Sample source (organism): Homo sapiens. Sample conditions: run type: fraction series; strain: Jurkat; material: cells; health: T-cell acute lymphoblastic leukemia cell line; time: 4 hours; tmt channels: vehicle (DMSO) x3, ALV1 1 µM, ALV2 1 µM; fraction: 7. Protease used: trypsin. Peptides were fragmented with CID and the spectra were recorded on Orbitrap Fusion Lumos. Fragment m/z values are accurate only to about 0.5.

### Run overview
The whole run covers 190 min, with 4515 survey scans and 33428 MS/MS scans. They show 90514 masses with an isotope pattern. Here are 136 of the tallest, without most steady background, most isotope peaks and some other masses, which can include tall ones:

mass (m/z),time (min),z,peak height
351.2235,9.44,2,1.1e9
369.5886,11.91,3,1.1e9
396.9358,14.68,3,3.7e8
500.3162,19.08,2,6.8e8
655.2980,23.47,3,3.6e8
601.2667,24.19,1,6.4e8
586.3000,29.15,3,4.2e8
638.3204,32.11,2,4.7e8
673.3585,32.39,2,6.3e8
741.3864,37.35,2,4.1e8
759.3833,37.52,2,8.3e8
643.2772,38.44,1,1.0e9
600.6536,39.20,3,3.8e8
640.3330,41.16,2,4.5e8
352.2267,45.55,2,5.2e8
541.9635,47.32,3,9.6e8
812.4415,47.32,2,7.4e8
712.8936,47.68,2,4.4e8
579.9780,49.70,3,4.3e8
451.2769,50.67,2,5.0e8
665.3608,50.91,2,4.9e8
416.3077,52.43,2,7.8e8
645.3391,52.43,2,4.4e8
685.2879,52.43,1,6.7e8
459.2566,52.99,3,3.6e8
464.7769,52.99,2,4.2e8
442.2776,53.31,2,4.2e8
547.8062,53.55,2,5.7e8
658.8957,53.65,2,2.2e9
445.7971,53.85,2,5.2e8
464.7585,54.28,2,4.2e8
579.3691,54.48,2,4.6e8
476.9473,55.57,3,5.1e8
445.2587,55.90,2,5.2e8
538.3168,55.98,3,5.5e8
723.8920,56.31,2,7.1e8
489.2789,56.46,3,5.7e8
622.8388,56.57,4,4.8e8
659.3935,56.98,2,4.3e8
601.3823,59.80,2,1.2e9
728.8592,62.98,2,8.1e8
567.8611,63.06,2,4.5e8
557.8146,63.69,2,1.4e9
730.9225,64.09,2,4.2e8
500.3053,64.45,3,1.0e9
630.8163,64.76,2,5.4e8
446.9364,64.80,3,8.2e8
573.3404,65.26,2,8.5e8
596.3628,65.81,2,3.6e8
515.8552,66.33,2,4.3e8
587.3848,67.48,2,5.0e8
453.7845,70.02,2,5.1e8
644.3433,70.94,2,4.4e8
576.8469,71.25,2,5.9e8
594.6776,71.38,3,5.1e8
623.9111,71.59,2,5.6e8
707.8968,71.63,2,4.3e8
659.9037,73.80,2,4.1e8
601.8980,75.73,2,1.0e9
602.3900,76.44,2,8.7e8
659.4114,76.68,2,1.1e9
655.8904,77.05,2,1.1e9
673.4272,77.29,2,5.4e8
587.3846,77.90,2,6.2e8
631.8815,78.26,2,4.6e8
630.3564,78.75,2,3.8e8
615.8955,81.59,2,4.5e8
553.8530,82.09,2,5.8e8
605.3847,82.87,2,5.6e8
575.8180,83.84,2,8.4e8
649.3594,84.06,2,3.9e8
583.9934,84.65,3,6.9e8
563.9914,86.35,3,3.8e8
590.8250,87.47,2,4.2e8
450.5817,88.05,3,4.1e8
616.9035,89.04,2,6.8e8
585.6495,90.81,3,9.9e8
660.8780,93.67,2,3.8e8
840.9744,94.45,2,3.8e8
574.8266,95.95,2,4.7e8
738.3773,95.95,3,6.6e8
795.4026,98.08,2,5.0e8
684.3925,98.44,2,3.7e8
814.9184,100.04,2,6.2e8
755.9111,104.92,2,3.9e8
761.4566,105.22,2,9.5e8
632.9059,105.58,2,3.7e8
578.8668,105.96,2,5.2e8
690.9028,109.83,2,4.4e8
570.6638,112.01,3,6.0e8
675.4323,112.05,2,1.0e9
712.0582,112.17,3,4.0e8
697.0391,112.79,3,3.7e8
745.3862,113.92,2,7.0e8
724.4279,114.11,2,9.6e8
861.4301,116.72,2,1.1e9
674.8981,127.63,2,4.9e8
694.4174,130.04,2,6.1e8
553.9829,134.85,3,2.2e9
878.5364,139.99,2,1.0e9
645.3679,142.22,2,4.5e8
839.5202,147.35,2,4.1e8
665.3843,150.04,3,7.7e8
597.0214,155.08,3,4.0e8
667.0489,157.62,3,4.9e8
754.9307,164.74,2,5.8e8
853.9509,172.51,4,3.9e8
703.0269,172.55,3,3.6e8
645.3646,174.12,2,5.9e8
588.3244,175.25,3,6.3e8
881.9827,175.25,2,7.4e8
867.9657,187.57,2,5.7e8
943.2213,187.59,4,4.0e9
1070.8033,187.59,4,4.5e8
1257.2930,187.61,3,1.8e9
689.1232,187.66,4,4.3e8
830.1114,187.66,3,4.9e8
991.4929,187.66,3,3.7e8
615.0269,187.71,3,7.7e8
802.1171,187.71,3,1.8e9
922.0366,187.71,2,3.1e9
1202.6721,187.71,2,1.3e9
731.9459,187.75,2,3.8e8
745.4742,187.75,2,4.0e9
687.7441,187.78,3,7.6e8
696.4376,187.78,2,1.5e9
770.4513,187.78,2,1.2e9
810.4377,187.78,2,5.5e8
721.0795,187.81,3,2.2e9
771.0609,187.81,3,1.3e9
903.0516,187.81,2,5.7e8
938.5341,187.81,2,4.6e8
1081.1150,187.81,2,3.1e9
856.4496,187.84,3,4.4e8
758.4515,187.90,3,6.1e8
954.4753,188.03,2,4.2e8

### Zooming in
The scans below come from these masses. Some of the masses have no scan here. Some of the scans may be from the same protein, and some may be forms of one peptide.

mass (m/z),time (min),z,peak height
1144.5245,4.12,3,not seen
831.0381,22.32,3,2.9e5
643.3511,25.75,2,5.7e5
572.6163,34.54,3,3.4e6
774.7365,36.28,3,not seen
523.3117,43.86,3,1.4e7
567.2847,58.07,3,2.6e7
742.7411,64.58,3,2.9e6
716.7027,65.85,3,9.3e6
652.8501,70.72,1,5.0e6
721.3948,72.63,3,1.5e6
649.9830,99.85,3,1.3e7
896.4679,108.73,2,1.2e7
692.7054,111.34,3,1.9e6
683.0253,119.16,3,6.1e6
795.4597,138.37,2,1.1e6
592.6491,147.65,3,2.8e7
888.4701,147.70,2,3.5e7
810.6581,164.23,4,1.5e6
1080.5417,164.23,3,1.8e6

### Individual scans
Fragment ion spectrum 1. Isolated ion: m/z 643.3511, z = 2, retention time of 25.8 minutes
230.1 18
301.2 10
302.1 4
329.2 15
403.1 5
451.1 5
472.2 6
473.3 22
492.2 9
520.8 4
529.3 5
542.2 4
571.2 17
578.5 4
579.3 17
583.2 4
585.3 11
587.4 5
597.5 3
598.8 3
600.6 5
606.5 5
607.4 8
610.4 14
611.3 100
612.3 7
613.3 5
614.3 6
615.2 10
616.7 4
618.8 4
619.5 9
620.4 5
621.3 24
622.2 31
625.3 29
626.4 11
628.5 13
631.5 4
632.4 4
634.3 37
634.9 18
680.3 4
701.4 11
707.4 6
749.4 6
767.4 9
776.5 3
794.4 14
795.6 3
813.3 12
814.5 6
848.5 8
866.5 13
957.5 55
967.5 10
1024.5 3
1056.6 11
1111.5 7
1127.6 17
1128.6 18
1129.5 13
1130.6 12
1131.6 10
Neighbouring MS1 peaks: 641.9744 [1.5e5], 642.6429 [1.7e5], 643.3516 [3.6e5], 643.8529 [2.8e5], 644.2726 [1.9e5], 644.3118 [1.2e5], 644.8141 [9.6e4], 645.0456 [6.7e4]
Best match: [TMT6plex]-VYSTSVTGSR
Est. probability: 0.99
Peak annotations: y9 957.5, prec-H2O++ 634.3, b3 579.3, b1 329.2, y8 794.4, b6 866.5, b7 967.5, a1 301.2, b5 767.4, b2 492.2, b6-H2O 848.5, b9 1111.5, y7 707.4, b5-H2O 749.4, y4-NH3 403.1, b4 680.3, b8 1024.5, y8-H2O 776.5, y8 isotope 795.6

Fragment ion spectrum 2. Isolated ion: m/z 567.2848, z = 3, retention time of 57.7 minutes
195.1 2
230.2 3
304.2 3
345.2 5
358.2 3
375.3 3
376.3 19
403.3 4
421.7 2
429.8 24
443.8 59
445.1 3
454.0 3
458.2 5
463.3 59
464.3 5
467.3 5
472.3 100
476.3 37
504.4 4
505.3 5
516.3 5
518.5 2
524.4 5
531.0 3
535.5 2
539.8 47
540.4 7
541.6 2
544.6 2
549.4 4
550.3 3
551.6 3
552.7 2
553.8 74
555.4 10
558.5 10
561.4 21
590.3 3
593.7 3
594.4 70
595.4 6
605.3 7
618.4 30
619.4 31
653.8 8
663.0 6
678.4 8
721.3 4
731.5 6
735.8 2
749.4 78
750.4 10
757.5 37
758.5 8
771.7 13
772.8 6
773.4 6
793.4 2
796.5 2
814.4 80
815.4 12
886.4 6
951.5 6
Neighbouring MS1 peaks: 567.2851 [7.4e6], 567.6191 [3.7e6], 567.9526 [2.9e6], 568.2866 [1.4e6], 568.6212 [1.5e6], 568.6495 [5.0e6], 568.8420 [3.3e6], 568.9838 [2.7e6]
Best match: [TMT6plex]-DC[Carbamidomethyl]IMHGYMSK[TMT6plex]
Est. probability: 0.99
Peak annotations: b6++ 472.3, y5 814.4, b4 749.4, b7++ 553.8, y3 594.4, b5++ 443.8, y2 463.3, y6++ 476.3, y4 757.5, b8++ 619.4, b3 618.4, prec-H2O+++ 561.4, y1 376.3, y5 isotope 815.4, b4 isotope 750.4, y4 isotope 758.5, y9++ 678.4, y3 isotope 595.4, y6 951.5, b5 886.4, b9++ 663.0, b2 505.3, y2 isotope 464.3, b1 345.2, a3 590.3, y5-H2O 796.5

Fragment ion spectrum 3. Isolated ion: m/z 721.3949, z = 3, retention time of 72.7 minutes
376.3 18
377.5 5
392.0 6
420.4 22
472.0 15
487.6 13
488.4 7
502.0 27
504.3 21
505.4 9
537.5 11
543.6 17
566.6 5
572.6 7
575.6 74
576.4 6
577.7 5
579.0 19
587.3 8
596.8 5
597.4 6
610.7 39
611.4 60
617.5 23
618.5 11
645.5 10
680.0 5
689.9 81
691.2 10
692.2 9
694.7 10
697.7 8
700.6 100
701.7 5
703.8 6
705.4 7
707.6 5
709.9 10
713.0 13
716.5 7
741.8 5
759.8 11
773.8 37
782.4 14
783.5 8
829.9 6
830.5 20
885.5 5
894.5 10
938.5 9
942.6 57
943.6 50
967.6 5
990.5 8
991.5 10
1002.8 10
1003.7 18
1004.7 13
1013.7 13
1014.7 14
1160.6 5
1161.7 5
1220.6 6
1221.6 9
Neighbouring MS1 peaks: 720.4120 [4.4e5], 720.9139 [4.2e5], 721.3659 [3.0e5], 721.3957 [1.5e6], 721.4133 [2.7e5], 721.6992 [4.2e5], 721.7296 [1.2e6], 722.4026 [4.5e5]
Best match: [TMT6plex]-ASVGTHGYM[Oxidation]APEVLQK[TMT6plex]
Est. probability: 0.99
Peak annotations: b9++ 575.6, y6 942.6, b10++ 610.7, b13++ 773.8, b8++ 502.0, y3 617.5, b7++ 420.4, y2 504.3, y1 376.3, y6++ 472.0, b6 782.4, y7 1013.7, y3 isotope 618.5, y11++ 759.8, y10++ 691.2, b5 645.5, y2 isotope 505.4, b6 isotope 783.5, y4 716.5, b6++ 392.0, b10 1220.6, y1 isotope 377.5, y8 1160.6

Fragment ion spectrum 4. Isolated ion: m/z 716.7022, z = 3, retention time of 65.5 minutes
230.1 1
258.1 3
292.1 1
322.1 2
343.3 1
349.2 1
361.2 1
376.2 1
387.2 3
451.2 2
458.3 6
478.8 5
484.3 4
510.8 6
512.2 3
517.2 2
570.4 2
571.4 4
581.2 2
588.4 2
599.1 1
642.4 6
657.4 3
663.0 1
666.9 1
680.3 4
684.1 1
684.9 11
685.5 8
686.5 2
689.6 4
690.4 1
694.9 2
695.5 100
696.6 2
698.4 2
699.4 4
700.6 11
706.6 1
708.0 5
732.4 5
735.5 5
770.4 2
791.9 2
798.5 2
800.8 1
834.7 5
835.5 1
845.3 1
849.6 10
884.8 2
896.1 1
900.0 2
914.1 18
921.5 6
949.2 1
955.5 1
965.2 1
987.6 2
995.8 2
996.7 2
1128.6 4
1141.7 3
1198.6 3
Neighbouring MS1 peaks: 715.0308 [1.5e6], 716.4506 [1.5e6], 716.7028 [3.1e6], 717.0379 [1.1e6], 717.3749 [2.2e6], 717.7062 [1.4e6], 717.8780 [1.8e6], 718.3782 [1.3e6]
Best match: [TMT6plex]-QLVDISQDNALRDEM[Oxidation]R
Est. probability: 0.99
Peak annotations: b14++ 914.1, b13++ 849.6, b4 685.5, y8++ 510.8, y12++ 732.4, b8 1128.6, b4 isotope 686.5, y2 322.1

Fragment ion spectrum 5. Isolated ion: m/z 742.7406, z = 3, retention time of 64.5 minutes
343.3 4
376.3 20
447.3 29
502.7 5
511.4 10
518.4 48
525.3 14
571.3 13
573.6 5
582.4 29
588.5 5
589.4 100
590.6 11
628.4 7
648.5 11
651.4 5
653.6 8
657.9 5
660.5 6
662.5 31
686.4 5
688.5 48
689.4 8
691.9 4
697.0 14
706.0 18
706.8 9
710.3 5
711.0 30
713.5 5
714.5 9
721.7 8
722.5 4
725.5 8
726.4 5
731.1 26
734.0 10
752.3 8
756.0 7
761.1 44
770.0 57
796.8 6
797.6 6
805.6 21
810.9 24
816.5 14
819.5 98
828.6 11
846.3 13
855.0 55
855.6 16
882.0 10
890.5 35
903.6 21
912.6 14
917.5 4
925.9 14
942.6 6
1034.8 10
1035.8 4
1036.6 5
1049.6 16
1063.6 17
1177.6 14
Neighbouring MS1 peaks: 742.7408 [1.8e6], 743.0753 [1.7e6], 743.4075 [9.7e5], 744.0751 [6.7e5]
Best match: [TMT6plex]-LVEGLNGHNC[Carbamidomethyl]SQVAAAK[TMT6plex]
Est. probability: 0.99
Peak annotations: y4 589.4, b13++ 819.5, b12++ 770.0, b14++ 855.0, y5 688.5, y3 518.4, b12-H2O++ 761.1, b15++ 890.5, b10++ 662.5, b9++ 582.4, y2 447.3, y7 903.6, y1 376.3, b11++ 706.0, y8 1063.6, b8 1049.6, b6 855.6, y9 1177.6, y6 816.5, b8++ 525.3, b7 912.6, b16++ 925.9, b11-H2O++ 697.0, b3 571.3, y4 isotope 590.6, y14++ 828.6, y5 isotope 689.4, b4 628.4, y16++ 942.6, y11++ 686.4, a5 713.5, y10++ 657.9, b1 343.3

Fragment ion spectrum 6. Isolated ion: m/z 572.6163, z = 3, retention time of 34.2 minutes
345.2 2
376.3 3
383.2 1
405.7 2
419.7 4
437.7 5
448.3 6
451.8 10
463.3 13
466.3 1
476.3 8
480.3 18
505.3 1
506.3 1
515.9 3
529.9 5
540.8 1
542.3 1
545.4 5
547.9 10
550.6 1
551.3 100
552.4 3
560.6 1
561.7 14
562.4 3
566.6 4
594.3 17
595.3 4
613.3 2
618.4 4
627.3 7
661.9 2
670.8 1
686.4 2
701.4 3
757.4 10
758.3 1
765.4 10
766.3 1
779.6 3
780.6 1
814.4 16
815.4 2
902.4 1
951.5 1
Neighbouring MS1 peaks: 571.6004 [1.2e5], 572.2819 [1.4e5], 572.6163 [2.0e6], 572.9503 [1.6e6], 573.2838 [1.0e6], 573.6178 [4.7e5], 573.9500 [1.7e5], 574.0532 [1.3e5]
Relative to scan 2, this peptide measures about 15.99 Da heavier. Recurring here: that scan's b3, y1, y2, y3, y4, y5, y6 and y6++. Shifted by that mass, divided by the ion's charge: that scan's b4 to 765.4, b5 to 902.4, b5++ to 451.8, b6++ to 480.3, b7++ to 561.7.
Best match: [TMT6plex]-DC[Carbamidomethyl]IM[Oxidation]HGYMSK[TMT6plex]
Est. probability: 0.99
Peak annotations: b6++ 480.3, y3 594.3, y5 814.4, b7++ 561.7, y2 463.3, y4 757.4, b5++ 451.8, b4 765.4, y6++ 476.3, b8++ 627.3, prec-H2O+++ 566.6, b3 618.4, y3 isotope 595.3, y1 376.3, y5 isotope 815.4, y6 951.5, y4 isotope 758.3, b5 902.4, b4 isotope 766.3

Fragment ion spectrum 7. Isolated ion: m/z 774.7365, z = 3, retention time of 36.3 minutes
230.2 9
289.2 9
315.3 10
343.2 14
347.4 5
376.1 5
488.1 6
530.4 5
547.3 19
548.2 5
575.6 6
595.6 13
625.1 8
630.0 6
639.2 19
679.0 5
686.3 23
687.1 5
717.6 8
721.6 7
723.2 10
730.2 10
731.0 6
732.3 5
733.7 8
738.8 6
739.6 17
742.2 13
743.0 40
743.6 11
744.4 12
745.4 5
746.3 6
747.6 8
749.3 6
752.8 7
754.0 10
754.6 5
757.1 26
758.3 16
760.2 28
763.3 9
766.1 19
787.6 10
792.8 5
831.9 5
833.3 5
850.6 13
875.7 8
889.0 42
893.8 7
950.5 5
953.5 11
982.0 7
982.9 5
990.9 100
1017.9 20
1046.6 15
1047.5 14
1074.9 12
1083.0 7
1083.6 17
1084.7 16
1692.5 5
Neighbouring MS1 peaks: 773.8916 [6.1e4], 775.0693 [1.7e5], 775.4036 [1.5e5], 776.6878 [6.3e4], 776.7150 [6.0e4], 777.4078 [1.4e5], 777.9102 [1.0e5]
Best match: [TMT6plex]-LPPRQPTVASPAESDEENR
Est. probability: 0.99
Peak annotations: y18++ 990.9, b15++ 889.0, b17++ 1017.9, b10++ 639.2, y4 547.3, y9 1046.6, b1 343.2, b9++ 595.6, b18++ 1074.9, b13++ 787.6, a1 315.3, b12++ 723.2, y2 289.2, y16++ 893.8, b10-H2O++ 630.0, y6 749.3, b4++ 347.4, y6-NH3 732.3, y4 isotope 548.2

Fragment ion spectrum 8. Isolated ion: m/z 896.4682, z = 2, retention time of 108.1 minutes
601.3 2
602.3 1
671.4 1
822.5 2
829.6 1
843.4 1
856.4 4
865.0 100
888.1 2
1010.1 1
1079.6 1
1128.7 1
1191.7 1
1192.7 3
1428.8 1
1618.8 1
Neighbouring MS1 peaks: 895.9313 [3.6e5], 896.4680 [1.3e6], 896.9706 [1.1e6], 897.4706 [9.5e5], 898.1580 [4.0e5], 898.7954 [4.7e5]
Best match: [TMT6plex]-AM[Oxidation]QNFLQLPEAER
Est. probability: 0.60
Peak annotations: y5 601.3, b8 1191.7

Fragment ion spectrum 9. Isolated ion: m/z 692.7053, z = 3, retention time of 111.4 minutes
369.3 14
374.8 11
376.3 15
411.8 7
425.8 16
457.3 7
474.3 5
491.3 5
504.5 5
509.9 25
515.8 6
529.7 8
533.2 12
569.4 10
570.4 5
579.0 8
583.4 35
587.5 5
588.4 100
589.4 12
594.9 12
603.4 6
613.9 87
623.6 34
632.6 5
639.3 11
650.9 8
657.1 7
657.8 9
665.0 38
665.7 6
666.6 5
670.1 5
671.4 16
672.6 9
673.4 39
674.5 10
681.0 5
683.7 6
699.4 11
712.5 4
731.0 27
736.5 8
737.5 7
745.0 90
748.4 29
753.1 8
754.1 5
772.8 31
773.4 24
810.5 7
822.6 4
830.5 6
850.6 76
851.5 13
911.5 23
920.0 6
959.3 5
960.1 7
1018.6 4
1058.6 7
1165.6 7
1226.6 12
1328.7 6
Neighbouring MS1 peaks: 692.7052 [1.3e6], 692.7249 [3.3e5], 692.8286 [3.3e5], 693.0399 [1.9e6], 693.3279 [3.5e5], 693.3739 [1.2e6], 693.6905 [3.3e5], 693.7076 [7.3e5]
Best match: [TMT6plex]-QLHEIPAFYC[Carbamidomethyl]PDK[TMT6plex]
Est. probability: 0.99
Peak annotations: y3 588.4, b10++ 745.0, y8++ 613.9, b5 850.6, b9++ 665.0, b8++ 583.4, y4 748.4, b7++ 509.9, y5 911.5, b5++ 425.8, y1 376.3, b4++ 369.3, b5 isotope 851.5, y3 isotope 589.4, y8 1226.6, y4++ 374.8, b8 1165.6, y6 1058.6, b9 1328.7, y2 491.3, b7 1018.6

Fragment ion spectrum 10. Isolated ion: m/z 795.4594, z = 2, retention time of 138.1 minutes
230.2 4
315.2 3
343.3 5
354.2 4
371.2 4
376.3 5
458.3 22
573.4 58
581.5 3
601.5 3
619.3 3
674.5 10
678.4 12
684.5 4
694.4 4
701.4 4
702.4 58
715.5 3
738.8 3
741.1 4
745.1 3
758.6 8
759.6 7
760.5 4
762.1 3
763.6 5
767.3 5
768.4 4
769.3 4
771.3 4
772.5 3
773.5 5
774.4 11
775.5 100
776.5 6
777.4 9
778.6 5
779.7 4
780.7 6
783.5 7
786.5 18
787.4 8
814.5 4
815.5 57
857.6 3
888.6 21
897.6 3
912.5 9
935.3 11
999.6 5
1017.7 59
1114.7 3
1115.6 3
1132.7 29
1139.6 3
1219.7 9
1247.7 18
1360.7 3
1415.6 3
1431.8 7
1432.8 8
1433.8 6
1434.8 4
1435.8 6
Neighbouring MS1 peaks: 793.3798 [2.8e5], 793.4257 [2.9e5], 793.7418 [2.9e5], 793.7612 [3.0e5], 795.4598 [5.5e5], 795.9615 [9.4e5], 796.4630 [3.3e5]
Best match: [TMT6plex]-IDDEIPPPLPVR
Est. probability: 0.99
Peak annotations: y7 775.5, y9 1017.7, b3 573.4, b4 702.4, b5 815.5, y10 1132.7, b2 458.3, y8 888.6, prec-H2O++ 786.5, y11 1247.7, y6 678.4, a4 674.5, b9 1219.7, b6 912.5, y7-NH3 758.6, y7 isotope 776.5, y9-H2O 999.6, b1 343.3, y3-NH3 354.2, y3 371.2, b4-H2O 684.5, y10-H2O 1114.7, y5 581.5, a1 315.2

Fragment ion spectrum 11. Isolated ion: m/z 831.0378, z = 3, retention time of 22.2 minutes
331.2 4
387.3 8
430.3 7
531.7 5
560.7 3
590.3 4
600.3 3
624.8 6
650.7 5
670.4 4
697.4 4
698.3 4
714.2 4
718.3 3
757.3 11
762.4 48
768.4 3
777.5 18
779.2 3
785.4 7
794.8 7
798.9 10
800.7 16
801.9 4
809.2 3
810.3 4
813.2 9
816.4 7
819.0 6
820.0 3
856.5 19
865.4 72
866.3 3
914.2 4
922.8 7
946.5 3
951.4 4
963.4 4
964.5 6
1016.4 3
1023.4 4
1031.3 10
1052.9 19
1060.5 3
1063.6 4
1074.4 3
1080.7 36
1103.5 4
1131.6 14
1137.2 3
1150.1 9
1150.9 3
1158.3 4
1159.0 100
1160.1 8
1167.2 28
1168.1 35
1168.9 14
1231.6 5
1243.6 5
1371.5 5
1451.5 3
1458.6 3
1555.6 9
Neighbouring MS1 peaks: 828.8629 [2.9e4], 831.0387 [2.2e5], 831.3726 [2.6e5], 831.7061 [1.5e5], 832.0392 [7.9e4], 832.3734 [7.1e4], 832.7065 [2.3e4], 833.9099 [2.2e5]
Best match: [TMT6plex]-TVC[Carbamidomethyl]GDC[Carbamidomethyl]TGYGASC[Carbamidomethyl]VSSGRPDR
Est. probability: 0.99
Peak annotations: b20++ 1159.0, y16++ 865.4, b5 762.4, b8 1080.7, b18++ 1052.9, y8-NH3 or y16-H2O++ 856.5, b13-H2O++ 800.7, y7-NH3 757.3, y19++ 1031.3, b20-H2O++ 1150.1, y3 387.3, y15++ 785.4, b2 430.3, y12++ 624.8, b11 1371.5, b9 1243.6, y18++ 951.4, b3 590.3, b1 331.2, y6-NH3 670.4, b7 1023.4, b12 1458.6, y5 600.3, b16++ 946.5

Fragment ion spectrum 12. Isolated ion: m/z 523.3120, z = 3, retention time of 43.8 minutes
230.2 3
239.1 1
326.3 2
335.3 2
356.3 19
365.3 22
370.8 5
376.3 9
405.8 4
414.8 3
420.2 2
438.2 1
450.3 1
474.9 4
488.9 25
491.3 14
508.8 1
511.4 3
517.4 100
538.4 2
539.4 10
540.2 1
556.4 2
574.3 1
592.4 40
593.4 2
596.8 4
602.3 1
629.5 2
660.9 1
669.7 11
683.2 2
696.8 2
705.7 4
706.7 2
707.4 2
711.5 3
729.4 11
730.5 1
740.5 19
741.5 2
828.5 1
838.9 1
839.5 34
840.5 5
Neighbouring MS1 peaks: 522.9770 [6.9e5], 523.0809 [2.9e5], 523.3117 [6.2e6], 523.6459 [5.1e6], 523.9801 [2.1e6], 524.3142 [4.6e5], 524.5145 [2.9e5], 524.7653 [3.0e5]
Best match: [TMT6plex]-PAASLAVHTDK[TMT6plex]
Est. probability: 0.99
Peak annotations: prec-H2O+++ 517.4, y3 592.4, b7 839.5, b8++ 488.9, y4++ 365.3, b6 740.5, y2 491.3, y4 729.4, b9++ 539.4, y1 376.3, b7 isotope 840.5, b6++ 370.8, y5-H2O++ 405.8, b10++ 596.8, y4-H2O 711.5, b4 556.4, y3 isotope 593.4, b6 isotope 741.5, b5++ 335.3, b5-H2O++ 326.3, y5 828.5, y4 isotope 730.5

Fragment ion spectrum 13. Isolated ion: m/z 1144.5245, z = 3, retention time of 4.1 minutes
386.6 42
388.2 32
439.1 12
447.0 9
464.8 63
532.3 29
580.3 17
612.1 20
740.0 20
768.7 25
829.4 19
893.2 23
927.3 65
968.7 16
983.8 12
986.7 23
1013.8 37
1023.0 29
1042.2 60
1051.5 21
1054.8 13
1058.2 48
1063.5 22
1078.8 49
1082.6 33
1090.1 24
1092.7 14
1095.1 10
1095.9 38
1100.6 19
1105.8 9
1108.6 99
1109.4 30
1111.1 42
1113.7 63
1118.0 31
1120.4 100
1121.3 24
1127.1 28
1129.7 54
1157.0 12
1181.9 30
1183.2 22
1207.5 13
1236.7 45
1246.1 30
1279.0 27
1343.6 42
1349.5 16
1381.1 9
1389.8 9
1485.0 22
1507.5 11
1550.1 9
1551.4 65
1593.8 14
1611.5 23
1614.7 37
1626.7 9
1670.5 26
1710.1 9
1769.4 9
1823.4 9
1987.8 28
Best match: not identified

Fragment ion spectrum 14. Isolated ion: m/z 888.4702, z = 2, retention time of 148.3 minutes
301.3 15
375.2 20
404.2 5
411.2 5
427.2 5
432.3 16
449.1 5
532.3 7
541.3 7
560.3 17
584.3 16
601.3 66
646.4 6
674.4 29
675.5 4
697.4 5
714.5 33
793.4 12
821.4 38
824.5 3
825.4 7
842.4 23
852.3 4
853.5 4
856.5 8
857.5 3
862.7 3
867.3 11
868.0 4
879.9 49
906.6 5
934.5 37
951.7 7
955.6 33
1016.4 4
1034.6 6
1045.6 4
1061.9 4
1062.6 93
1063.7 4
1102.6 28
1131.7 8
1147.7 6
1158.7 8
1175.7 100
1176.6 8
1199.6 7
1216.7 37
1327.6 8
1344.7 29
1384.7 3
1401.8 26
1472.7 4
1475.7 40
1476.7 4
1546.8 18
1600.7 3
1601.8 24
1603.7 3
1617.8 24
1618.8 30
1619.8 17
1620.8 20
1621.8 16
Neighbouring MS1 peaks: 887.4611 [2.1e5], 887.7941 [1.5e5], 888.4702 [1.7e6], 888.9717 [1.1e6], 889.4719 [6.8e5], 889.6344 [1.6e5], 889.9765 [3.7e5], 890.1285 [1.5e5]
Best match: [TMT6plex]-AMQNFLQLPEAER
Est. probability: 0.99
Peak annotations: b8 1175.7, b7 1062.6, y5 601.3, prec-H2O++ 879.9, y12 1475.7, b5 821.4, b6 934.5, y10 1216.7, y8 955.6, y6 714.5, b4 674.4, y11 1344.7, y9 1102.6, b10 1401.8, b12 1601.8, y7 842.4, y3 375.2, b3 560.3, y5-NH3 584.3, b2 432.3, b1 301.3, a5 793.4, b8 isotope 1176.6, y11-NH3 1327.6, b8-NH3 1158.7, y7-NH3 825.4, y10-NH3 1199.6, a3 532.3, a7 1034.6, a8 1147.7, a4 646.4, y6-NH3 697.4, a6 906.6, a2 404.2, b11 1472.7, b7 isotope 1063.7, b7-NH3 1045.6, b4 isotope 675.5, y12 isotope 1476.7, y7-H2O 824.5, b10-NH3 1384.7

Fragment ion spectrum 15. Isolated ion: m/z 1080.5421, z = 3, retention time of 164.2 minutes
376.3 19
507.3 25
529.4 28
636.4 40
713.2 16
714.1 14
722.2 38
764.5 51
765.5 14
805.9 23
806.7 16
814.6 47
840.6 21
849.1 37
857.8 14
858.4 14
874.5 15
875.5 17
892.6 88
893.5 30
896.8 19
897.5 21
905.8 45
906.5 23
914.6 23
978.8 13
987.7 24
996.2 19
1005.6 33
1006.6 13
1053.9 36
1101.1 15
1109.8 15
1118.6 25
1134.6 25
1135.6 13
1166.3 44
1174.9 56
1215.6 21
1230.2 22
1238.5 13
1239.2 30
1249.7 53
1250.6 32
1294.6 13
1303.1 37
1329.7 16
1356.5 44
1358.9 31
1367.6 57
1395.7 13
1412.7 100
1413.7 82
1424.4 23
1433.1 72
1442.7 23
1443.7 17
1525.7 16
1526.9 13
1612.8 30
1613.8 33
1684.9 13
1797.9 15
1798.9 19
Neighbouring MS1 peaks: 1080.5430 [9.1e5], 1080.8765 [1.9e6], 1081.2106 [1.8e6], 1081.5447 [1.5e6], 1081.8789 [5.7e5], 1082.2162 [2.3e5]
Best match: NGK[TMT6plex]PENNTMNINASIYDEIQQEMK[TMT6plex]
Est. probability: 0.99
Peak annotations: y9 1412.7, y5 892.6, y9 isotope 1413.7, b23++ 1433.1, b22++ 1367.6, b19++ 1174.9, y8 1249.7, y4 764.5, b13++ 814.6, y21++ 1356.5, y3 636.4, b11++ 722.2, b14-H2O++ 849.1, b21++ 1303.1, b17++ 1053.9, y6 1005.6, y11 isotope 1613.8, y8 isotope 1250.6, y5 isotope 893.5, y11 1612.8, b3 529.4, y2 507.3, y7 1134.6, b11 1442.7, b15++ 914.6, b9 1215.6, y1 376.3, b16++ 996.2, y13 isotope 1798.9, b11 isotope 1443.7, y5-NH3 875.5, b10 1329.7, y10 1525.7, y5-H2O 874.5, y13 1797.9, y4 isotope 765.5, b20++ 1238.5, y6 isotope 1006.6, y10 isotope 1526.9, y9-NH3 1395.7, y7 isotope 1135.6

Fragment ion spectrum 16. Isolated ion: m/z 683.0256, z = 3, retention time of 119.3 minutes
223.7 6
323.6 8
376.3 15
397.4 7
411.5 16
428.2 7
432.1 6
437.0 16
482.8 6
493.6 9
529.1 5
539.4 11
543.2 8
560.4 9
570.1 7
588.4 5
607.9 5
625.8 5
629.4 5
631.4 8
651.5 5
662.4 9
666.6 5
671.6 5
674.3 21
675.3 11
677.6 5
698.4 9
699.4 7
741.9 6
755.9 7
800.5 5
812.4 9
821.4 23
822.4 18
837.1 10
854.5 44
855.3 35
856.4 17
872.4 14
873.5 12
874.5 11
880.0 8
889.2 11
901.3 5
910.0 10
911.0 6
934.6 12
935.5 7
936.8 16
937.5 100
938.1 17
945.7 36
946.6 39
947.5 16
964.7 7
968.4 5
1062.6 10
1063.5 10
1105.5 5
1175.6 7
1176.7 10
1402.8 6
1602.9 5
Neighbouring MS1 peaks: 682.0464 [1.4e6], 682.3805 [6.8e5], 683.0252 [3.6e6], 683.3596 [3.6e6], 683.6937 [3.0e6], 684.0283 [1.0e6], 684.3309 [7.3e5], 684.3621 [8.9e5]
Against scan 14, this peptide measures about 271.13 Da heavier. Recurring here: that scan's b2, b3, b4, b5, b6, b7 and b8. Moved by the same mass: scan 14's y5 to 872.4 (y7 here).
Best match: [TMT6plex]-AMQNFLQLPEAERDR
Est. probability: 0.99
Peak annotations: b14++ 937.5, y7-H2O 854.5, b5 821.4, b4 674.3, b5++ 411.5, y7++ 437.0, y7 872.4, b6 934.6, b4 isotope 675.3, y13+++ 539.4, b7 1062.6, y8++ 493.6, b3 560.4, b3-NH3 543.2, b6 isotope 935.5, b8 1175.6, b2 432.1, y3++ 223.7, b8++ 588.4, y5-NH3 629.4

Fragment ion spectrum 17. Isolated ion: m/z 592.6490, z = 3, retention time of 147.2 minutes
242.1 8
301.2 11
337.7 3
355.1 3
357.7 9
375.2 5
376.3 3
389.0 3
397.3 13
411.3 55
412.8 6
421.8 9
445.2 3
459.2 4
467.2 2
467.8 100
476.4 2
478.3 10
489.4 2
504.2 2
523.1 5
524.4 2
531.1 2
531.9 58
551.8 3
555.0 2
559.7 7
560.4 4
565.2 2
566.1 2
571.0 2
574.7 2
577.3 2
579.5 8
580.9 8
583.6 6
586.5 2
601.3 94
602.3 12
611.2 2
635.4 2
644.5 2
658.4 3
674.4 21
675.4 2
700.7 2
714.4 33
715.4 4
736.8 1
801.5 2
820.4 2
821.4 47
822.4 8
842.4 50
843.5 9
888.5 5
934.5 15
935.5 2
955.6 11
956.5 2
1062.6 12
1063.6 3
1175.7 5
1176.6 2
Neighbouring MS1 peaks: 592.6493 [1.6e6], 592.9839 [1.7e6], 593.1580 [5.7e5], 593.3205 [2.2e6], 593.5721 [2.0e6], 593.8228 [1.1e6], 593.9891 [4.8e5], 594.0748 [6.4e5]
Same neutral mass as scan 14, in a different charge state. Recurring here: that scan's b6, b7, b8, y3, y5, y6, y7 and y8.
Best match: [TMT6plex]-AMQNFLQLPEAER
Est. probability: 0.99
Peak annotations: b6++ 467.8, y5 601.3, b7++ 531.9, b5++ 411.3, y7 842.4, b5 821.4, y6 714.4, b4 674.4, b6 934.5, b7 1062.6, y5 isotope 602.3, y8 955.6, b1 301.2, y8++ 478.3, y7 isotope 843.5, y7++ 421.8, y6++ 357.7, b5 isotope 822.4, b8-H2O++ 579.5, y7-H2O++ 412.8, b8 1175.7, y3 375.2, y6 isotope 715.4, b3 560.4, b7 isotope 1063.6, y9++ 551.8, y4 504.2, b4 isotope 675.4, b6 isotope 935.5, y8 isotope 956.5, b8 isotope 1176.6

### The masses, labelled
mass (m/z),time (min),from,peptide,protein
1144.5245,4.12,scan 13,unknown,-
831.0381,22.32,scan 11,[TMT6plex]-TVC[Carbamidomethyl]GDC[Carbamidomethyl]TGYGASC[Carbamidomethyl]VSSGRPDR,MYCBP2
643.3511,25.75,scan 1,[TMT6plex]-VYSTSVTGSR,SH3BGRL3
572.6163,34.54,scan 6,[TMT6plex]-DC[Carbamidomethyl]IM[Oxidation]HGYMSK[TMT6plex],GRK2
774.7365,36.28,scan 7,[TMT6plex]-LPPRQPTVASPAESDEENR,SATB1
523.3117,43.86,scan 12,[TMT6plex]-PAASLAVHTDK[TMT6plex],PWP1
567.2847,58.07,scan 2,[TMT6plex]-DC[Carbamidomethyl]IMHGYMSK[TMT6plex],GRK2
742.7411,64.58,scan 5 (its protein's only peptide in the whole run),[TMT6plex]-LVEGLNGHNC[Carbamidomethyl]SQVAAAK[TMT6plex],IBTK (rests on one peptide)
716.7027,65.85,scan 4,[TMT6plex]-QLVDISQDNALRDEM[Oxidation]R,SH3BGRL3
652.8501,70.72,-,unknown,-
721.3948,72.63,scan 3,[TMT6plex]-ASVGTHGYM[Oxidation]APEVLQK[TMT6plex],GRK2 (or a close relative)
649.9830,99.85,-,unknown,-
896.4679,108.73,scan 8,[TMT6plex]-AM[Oxidation]QNFLQLPEAER (uncertain),"SATB1, if the peptide is right"
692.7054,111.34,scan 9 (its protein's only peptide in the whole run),[TMT6plex]-QLHEIPAFYC[Carbamidomethyl]PDK[TMT6plex],FAM117B (rests on one peptide)
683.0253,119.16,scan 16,[TMT6plex]-AMQNFLQLPEAERDR,SATB1
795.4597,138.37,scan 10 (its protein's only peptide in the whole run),[TMT6plex]-IDDEIPPPLPVR,PTPN22 (rests on one peptide)
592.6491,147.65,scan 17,[TMT6plex]-AMQNFLQLPEAER,SATB1
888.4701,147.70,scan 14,[TMT6plex]-AMQNFLQLPEAER,SATB1
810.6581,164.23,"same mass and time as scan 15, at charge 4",NGK[TMT6plex]PENNTMNINASIYDEIQQEMK[TMT6plex],SATB1
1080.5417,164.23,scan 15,NGK[TMT6plex]PENNTMNINASIYDEIQQEMK[TMT6plex],SATB1

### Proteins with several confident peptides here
- Scans 1 and 4: 2 peptides of SH3 domain-binding glutamic acid-rich-like protein 3 (SH3BGRL3, Q9H299). These scans cover residues 6-15 and 36-51 of its 93 residues.
- Scans 2, 3 and 6: 2 peptides of Beta-adrenergic receptor kinase 1 (GRK2, P25098). These scans cover residues 349-364 and 558-567 of its 689 residues. 1 of the peptides could also come from a close relative.
- Scans 7, 14, 15, 16 and 17: 4 peptides of DNA-binding protein SATB1 (SATB1, Q01826). These scans cover residues 428-442, 484-507 and 624-642 of its 763 residues. Scan 8 may belong here too.